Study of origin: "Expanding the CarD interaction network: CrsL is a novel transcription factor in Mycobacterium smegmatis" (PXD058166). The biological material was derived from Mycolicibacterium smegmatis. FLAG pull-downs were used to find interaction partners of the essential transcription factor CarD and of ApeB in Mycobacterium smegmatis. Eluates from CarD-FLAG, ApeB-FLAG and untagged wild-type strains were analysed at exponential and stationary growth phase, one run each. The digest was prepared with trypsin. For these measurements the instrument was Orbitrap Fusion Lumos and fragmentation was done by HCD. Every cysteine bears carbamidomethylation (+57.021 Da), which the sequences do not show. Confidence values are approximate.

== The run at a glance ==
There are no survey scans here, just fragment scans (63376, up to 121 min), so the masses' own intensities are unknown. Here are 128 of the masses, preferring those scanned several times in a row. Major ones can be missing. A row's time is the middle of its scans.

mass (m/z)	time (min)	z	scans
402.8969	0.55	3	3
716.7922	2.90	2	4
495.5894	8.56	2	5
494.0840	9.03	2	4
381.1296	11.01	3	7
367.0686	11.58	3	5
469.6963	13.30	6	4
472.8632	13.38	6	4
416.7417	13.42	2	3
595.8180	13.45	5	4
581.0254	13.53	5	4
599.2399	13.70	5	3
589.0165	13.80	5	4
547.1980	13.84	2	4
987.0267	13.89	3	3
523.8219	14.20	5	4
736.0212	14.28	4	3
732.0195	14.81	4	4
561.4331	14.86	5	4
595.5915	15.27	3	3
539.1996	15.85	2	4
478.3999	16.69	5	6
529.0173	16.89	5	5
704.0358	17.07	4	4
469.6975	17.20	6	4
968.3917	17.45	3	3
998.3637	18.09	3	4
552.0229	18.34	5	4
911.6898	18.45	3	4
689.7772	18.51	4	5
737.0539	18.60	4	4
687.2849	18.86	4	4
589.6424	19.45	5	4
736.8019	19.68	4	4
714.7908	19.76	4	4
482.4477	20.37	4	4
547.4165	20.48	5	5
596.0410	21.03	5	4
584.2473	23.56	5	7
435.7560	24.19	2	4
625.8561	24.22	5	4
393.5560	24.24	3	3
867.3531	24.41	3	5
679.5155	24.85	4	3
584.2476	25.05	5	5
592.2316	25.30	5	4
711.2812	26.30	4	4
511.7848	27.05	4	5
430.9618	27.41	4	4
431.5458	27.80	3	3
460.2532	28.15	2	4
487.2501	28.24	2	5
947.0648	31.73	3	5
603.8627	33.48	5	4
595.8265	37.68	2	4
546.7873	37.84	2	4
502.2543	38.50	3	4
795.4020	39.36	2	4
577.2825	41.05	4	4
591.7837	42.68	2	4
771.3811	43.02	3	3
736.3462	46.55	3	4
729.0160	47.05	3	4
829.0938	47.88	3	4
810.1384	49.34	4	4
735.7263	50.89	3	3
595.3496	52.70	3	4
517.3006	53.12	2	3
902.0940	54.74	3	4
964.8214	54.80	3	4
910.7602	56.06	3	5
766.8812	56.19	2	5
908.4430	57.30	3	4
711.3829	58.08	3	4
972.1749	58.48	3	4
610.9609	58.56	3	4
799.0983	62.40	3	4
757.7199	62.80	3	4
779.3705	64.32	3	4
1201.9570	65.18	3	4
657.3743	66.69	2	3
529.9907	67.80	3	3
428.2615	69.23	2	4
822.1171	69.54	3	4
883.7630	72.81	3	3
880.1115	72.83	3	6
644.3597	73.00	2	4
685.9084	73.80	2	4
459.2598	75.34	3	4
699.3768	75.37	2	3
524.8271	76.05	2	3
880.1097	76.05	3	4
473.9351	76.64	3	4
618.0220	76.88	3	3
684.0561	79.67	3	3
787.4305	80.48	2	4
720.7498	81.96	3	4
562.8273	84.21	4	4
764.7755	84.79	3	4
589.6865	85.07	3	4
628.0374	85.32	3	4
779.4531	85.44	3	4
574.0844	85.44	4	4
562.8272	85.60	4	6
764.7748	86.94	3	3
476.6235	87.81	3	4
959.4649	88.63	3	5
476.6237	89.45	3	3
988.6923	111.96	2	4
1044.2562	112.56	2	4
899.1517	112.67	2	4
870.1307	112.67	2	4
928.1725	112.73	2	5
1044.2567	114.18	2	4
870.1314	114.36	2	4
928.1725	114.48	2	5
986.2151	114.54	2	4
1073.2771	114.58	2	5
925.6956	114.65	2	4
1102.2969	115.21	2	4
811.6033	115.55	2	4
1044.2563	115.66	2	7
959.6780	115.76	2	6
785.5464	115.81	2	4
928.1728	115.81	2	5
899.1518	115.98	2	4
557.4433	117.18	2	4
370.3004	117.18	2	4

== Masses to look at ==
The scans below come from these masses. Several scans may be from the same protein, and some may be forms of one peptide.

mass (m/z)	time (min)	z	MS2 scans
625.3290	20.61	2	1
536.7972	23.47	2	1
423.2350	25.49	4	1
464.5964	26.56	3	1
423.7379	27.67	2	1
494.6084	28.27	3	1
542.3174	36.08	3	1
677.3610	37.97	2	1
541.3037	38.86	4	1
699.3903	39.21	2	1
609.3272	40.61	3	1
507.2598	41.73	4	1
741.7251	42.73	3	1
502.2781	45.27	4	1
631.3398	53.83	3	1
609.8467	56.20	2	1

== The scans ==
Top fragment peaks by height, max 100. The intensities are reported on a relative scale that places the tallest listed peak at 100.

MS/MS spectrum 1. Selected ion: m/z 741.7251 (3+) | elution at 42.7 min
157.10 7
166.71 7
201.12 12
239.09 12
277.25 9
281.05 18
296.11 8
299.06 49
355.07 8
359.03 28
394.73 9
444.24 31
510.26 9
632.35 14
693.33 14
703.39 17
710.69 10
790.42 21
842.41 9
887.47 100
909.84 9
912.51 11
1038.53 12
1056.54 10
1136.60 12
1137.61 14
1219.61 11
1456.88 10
Peak labels: 632.35 = y5, 703.39 = y6 +A, 790.42 = y7 +S, 887.47 = y8 +P, 444.24 = y8++, 1056.54 = b11-H2O, 1219.61 = b12-H2O, 201.12 = internal TV
Rank 1: EAPVVPHGTVSYVPSAAIICR
ID confidence: low, 60%
Source protein: Pre-mycofactocin glycosyltransferase (mftF, A0QSC1), if the peptide is right

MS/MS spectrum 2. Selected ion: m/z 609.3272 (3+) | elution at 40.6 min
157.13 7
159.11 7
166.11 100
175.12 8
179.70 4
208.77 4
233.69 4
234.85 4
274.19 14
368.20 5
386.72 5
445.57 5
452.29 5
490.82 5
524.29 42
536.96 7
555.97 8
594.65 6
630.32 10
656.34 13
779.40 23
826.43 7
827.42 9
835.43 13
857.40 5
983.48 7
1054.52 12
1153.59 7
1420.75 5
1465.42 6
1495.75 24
Peak labels: 175.12 = y1 +R, 166.11 = y2++ +R, 386.72 = y6++, 524.29 = y9++ +GFA, 630.32 = y11++ +PD, 779.40 = b7, 983.48 = b9 +GF, 1054.52 = b10 +A, 1153.59 = b11 +V, 1495.75 = b14 +QVD, 826.43 = b15++ +R, 656.34 = y5-NH3
Rank 1: (ac)-TGPRLPDGFAVQVDRR
ID confidence: fairly high, 90%
Source protein: Pre-mycofactocin glycosyltransferase (mftF, A0QSC1)

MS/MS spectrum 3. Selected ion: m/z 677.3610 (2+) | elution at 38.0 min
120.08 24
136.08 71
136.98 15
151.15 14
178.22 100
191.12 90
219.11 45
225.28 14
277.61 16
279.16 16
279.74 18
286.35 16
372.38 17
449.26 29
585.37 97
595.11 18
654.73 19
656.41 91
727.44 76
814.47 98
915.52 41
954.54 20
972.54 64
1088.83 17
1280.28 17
Peak labels: 585.37 = y5, 656.41 = y6 +A, 727.44 = y7 +A, 814.47 = y8 +S, 915.52 = y9 +T, 972.54 = y10 +G, 219.11 = b2 +AF, 449.26 = y9-H2O++, 954.54 = y10-H2O, 191.12 = a2, 120.08 = imm(F), 136.08 = imm(Y)
Rank 1: AFYGTSAAPLTVR
ID confidence: high, 99%
Source protein: Pre-mycofactocin glycosyltransferase (mftF, A0QSC1)

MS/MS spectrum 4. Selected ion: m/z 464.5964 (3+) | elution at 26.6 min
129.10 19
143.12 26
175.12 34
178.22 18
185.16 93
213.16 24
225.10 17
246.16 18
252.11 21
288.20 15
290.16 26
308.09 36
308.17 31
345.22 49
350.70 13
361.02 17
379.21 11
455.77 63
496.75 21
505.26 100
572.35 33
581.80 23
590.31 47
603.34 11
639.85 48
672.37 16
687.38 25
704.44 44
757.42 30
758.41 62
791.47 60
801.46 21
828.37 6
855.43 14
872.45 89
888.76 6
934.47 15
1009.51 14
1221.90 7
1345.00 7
Peak labels: 175.12 = y1 +R, 246.16 = y2 +A, 345.22 = y3 +V, 572.35 = y5 +NI, 687.38 = y6 +D, 758.41 = y7 +A, 872.45 = y8 +N, 1009.51 = y9 +H, 505.26 = y9++, 590.31 = y11++ +GL, 639.85 = y12++ +V, 213.16 = b2 +IV, 934.47 = b9, 855.43 = y8-NH3, 496.75 = y9-NH3++, 581.80 = y11-NH3++, 185.16 = a2, 252.11 = internal HN, 308.17 = internal GLH
Rank 1: IVGLHNADNIVAR
ID confidence: high, 99%
Source protein: Pre-mycofactocin glycosyltransferase (mftF, A0QSC1)

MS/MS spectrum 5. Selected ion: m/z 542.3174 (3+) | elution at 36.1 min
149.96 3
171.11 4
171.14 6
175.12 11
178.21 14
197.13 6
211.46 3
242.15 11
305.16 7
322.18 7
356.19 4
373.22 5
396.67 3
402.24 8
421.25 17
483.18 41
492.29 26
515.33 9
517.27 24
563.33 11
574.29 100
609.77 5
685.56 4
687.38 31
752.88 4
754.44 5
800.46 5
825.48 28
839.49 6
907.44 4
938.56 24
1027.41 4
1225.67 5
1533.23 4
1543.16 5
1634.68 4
Peak labels: 175.12 = y1 +R, 373.22 = y3 +PT, 517.27 = y5 +GS, 574.29 = y6 +G, 687.38 = y7 +L, 800.46 = y8 +L, 754.44 = b8, 825.48 = b9 +A, 938.56 = b10 +L, 356.19 = y3-NH3, 171.11 = internal LG
Rank 1: VKVLGEGAALLGGSPTR
ID confidence: fairly high, 90%
Source protein: Pre-mycofactocin glycosyltransferase (mftF, A0QSC1)
Likely also present: GALQQSMDNNAAVFR/3 at m/z 541.26, with 242.15 = b3, 322.18 = y2, 421.25 = y3, 492.29 = y4, 563.33 = y5

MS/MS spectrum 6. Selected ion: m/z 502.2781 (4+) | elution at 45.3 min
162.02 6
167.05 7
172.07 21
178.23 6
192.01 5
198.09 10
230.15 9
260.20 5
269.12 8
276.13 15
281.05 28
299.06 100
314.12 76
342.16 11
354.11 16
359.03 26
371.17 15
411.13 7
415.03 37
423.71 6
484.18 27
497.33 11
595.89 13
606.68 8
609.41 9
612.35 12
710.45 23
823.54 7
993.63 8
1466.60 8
Peak labels: 260.20 = y2 +LK, 609.41 = y5 +HIV, 710.45 = y6 +T, 823.54 = y7 +L, 497.33 = y9++ +GL, 612.35 = y17+++, 172.07 = b2 +GN
Rank 1: GNADDDTKPVGLLTHIVLK
ID confidence: fairly high, 90%
Source protein: Pre-mycofactocin glycosyltransferase (mftF, A0QSC1)

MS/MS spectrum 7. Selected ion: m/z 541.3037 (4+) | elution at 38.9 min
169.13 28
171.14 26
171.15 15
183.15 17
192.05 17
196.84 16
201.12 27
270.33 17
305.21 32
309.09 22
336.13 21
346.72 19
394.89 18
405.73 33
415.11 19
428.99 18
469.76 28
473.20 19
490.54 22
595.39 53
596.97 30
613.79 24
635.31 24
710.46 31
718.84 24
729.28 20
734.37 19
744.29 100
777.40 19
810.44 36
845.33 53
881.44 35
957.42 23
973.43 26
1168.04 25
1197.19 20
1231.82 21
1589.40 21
Peak labels: 305.21 = y5++, 710.46 = y6 +T, 595.39 = y11++, 744.29 = b7, 845.33 = b8 +T, 973.43 = b9 +K, 613.79 = b12++ +PVG, 777.40 = b15++ +LLT, 346.72 = y6-H2O++
Rank 1: RGNADDDTKPVGLLTHIVLK
ID confidence: fairly high, 90%
Source protein: Pre-mycofactocin glycosyltransferase (mftF, A0QSC1)

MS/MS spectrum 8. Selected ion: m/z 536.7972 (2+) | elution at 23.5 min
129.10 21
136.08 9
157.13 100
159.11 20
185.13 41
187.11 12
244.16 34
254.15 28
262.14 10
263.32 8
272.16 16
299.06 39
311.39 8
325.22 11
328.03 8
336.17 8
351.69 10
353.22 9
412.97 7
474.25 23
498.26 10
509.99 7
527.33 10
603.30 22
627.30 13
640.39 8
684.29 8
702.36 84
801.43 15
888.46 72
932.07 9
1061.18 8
Peak labels: 244.16 = y2 +PK, 474.25 = y4 +TE, 603.30 = y5 +E, 702.36 = y6 +V, 351.69 = y6++, 801.43 = y7 +V, 888.46 = y8 +S, 185.13 = b2 +AL, 272.16 = b3 +S, 129.10 = y1-H2O, 254.15 = b3-H2O, 353.22 = b4-H2O, 157.13 = a2, 159.11 = internal SV-CO, 187.11 = internal SV
Rank 1: ALSVVETEPK
ID confidence: high, 99%
Source protein: Pre-mycofactocin glycosyltransferase (mftF, A0QSC1)

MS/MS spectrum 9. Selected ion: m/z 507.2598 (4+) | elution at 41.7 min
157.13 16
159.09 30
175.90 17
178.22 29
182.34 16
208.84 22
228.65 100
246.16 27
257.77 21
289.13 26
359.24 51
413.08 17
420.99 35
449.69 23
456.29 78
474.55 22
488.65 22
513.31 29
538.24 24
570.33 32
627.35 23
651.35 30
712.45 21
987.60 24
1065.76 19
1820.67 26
Peak labels: 246.16 = y2 +AR, 359.24 = y3 +L, 456.29 = y4 +P, 228.65 = y4++, 513.31 = y5 +G, 570.33 = y6 +G, 627.35 = y7 +G, 159.09 = imm(W)
Rank 1: WFDGKDHLALDTGGGPLAR
ID confidence: fairly high, 90%
Source protein: Hydrogen:quinone oxidoreductase (MSMEI_2652, I7FC61)

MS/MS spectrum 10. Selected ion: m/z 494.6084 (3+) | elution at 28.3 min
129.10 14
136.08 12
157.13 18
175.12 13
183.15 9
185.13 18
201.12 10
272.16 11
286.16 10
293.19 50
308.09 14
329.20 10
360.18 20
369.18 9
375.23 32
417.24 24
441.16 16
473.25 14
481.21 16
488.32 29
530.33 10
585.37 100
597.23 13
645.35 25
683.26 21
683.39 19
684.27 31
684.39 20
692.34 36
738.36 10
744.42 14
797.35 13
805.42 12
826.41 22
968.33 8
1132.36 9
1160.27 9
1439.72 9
Peak labels: 175.12 = y1 +R, 375.23 = y3 +TV, 488.32 = y4 +L, 585.37 = y5 +P, 293.19 = y5++, 826.41 = b8, 369.18 = b7-H2O++, 201.12 = internal TV, 136.08 = imm(Y)
Rank 1: KAFYGTSAAPLTVR
ID confidence: fairly high, 90%
Source protein: Pre-mycofactocin glycosyltransferase (mftF, A0QSC1)
Likely also present: CLKAPILSDSSCK/3 at m/z 493.58, with 473.25 = b4, 481.21 = y4, 683.26 = y6, 683.39 = b6

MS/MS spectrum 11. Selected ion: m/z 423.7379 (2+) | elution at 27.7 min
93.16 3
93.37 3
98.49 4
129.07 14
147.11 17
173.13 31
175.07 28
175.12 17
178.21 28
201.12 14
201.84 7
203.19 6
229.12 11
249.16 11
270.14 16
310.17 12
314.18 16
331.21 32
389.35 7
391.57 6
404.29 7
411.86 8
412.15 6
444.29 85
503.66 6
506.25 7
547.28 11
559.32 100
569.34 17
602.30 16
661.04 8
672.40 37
Peak labels: 175.12 = y1 +R, 331.21 = y3 +GV, 444.29 = y4 +L, 559.32 = y5 +D, 672.40 = y6 +L, 175.07 = b2 +SS, 314.18 = y3-NH3, 270.14 = b3-H2O, 173.13 = internal SL-CO, 201.12 = internal SL, 229.12 = internal LD
Rank 1: SSLDLGVR
ID confidence: high, 99%
Source protein: Pre-mycofactocin glycosyltransferase (mftF, A0QSC1)

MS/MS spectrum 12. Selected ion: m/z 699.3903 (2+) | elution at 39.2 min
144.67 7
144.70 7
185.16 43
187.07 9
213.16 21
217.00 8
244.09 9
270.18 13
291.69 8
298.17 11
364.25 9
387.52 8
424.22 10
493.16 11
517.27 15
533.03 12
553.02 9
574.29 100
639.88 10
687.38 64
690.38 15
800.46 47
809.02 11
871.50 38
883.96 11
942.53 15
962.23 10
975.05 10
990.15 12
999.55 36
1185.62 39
Relative to scan 5, this peptide measures about 227.16 Da lighter. Shared peaks include scan 5's y5, y6, y7 and y8.
Peak labels: 517.27 = y5, 574.29 = y6 +G, 687.38 = y7 +L, 800.46 = y8 +L, 871.50 = y9 +A, 942.53 = y10 +A, 999.55 = y11 +G, 1185.62 = y13 +GE, 213.16 = b2 +VL, 270.18 = b3 +G, 185.16 = a2, 690.38 = parent-H2O++, 187.07 = internal GE, 244.09 = internal GEG
Rank 1: VLGEGAALLGGSPTR
ID confidence: high, 99%
Source protein: Pre-mycofactocin glycosyltransferase (mftF, A0QSC1)

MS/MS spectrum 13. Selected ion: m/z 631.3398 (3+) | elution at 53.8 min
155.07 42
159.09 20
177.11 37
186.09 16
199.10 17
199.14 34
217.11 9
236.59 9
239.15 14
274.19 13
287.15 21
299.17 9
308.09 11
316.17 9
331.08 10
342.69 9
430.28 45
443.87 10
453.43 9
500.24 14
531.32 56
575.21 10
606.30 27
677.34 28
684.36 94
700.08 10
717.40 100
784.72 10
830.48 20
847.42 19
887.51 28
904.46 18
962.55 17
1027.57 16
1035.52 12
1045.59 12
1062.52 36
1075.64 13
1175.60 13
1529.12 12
Peak labels: 274.19 = y2 +VR, 430.28 = y4 +GV, 531.32 = y5 +T, 717.40 = y6 +W, 830.48 = y7 +L, 887.51 = y8 +G, 500.24 = b4, 684.36 = b6 +IA, 342.69 = b6++, 847.42 = b7 +Y, 904.46 = b8 +G, 1062.52 = b10 +TG, 1175.60 = b11 +L, 1027.57 = y10-H2O, 199.14 = internal VV, 159.09 = imm(W)
Rank 1: RLDDIAYGTGLWTGVVR
ID confidence: high, 99%
Source protein: Pre-mycofactocin glycosyltransferase (mftF, A0QSC1)

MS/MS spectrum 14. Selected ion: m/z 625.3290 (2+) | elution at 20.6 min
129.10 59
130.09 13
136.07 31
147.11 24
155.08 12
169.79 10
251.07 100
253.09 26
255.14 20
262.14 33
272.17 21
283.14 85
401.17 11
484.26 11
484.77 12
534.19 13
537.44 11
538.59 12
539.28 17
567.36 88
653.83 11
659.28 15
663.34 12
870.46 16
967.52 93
Peak labels: 272.17 = y2 +PR, 567.36 = y5 +PVV, 870.46 = y8 +STD, 967.52 = y9 +P, 484.26 = y9++, 155.08 = b2 +PG, 283.14 = b3 +Q, 539.28 = y10-H2O++, 255.14 = a3, 401.17 = internal PSTD, 484.77 = y9++ M+1
Rank 1: PGQPSTDPVVPR
ID confidence: fairly high, 90%
Source protein: CDP-diacylglycerol--glycerol-3-phosphate 3-phosphatidyltransferase (pgsA3, I7G953)

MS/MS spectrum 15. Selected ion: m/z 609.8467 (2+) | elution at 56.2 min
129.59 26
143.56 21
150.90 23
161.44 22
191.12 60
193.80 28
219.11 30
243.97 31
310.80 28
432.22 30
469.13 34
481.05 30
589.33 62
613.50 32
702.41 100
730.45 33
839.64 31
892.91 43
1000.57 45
Peak labels: 589.33 = y5, 702.41 = y6 +I, 1000.57 = y9 +ANL, 219.11 = b2 +AF, 191.12 = a2
Rank 1: AFANLIEATLR
ID confidence: fairly high, 90%
Source protein: NAD-specific glutamate dehydrogenase (gdh, A0R1C2)

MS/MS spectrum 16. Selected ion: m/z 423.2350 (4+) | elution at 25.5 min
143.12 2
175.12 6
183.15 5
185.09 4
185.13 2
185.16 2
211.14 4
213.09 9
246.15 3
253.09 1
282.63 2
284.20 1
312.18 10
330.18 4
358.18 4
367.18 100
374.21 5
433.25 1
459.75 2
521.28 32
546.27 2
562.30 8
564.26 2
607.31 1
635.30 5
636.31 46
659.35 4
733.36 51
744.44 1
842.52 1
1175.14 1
Peak labels: 175.12 = y1 +R, 312.18 = y2 +H, 564.26 = y4 +HD, 282.63 = y4++, 635.30 = y5 +A, 459.75 = y8++ +ALV, 433.25 = b3 +LRY, 562.30 = b4 +E, 659.35 = b5 +P, 330.18 = b5++
Rank 1: LRYEPIALVAHDHR
ID confidence: fairly high, 90%
Source protein: Pre-mycofactocin glycosyltransferase (mftF, A0QSC1)

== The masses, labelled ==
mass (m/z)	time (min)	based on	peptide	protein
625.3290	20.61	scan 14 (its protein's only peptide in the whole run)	PGQPSTDPVVPR	pgsA3 (rests on one peptide)
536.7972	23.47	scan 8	ALSVVETEPK	mftF
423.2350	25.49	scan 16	LRYEPIALVAHDHR	mftF
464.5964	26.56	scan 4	IVGLHNADNIVAR	mftF
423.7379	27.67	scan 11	SSLDLGVR	mftF
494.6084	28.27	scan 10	KAFYGTSAAPLTVR	mftF
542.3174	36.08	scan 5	VKVLGEGAALLGGSPTR	mftF
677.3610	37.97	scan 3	AFYGTSAAPLTVR	mftF
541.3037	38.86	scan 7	RGNADDDTKPVGLLTHIVLK	mftF
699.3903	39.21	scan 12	VLGEGAALLGGSPTR	mftF
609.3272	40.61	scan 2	(ac)-TGPRLPDGFAVQVDRR	mftF
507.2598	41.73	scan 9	WFDGKDHLALDTGGGPLAR	Hydrogen:quinone oxidoreductase (I7FC61)
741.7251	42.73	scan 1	EAPVVPHGTVSYVPSAAIICR (uncertain)	mftF, if the peptide is right
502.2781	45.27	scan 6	GNADDDTKPVGLLTHIVLK	mftF
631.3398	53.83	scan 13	RLDDIAYGTGLWTGVVR	mftF
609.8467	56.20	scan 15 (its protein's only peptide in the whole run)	AFANLIEATLR	gdh (rests on one peptide)

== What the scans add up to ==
- Scans 2, 3, 4, 5, 6, 7, 8, 10, 11, 12, 13 and 16: 12 peptides of Pre-mycofactocin glycosyltransferase (mftF, A0QSC1). These scans cover residues 2-34, 192-204, 210-217, 271-284, 294-307, 353-362 and 421-457 of its 470 residues. Scan 1 may belong here too.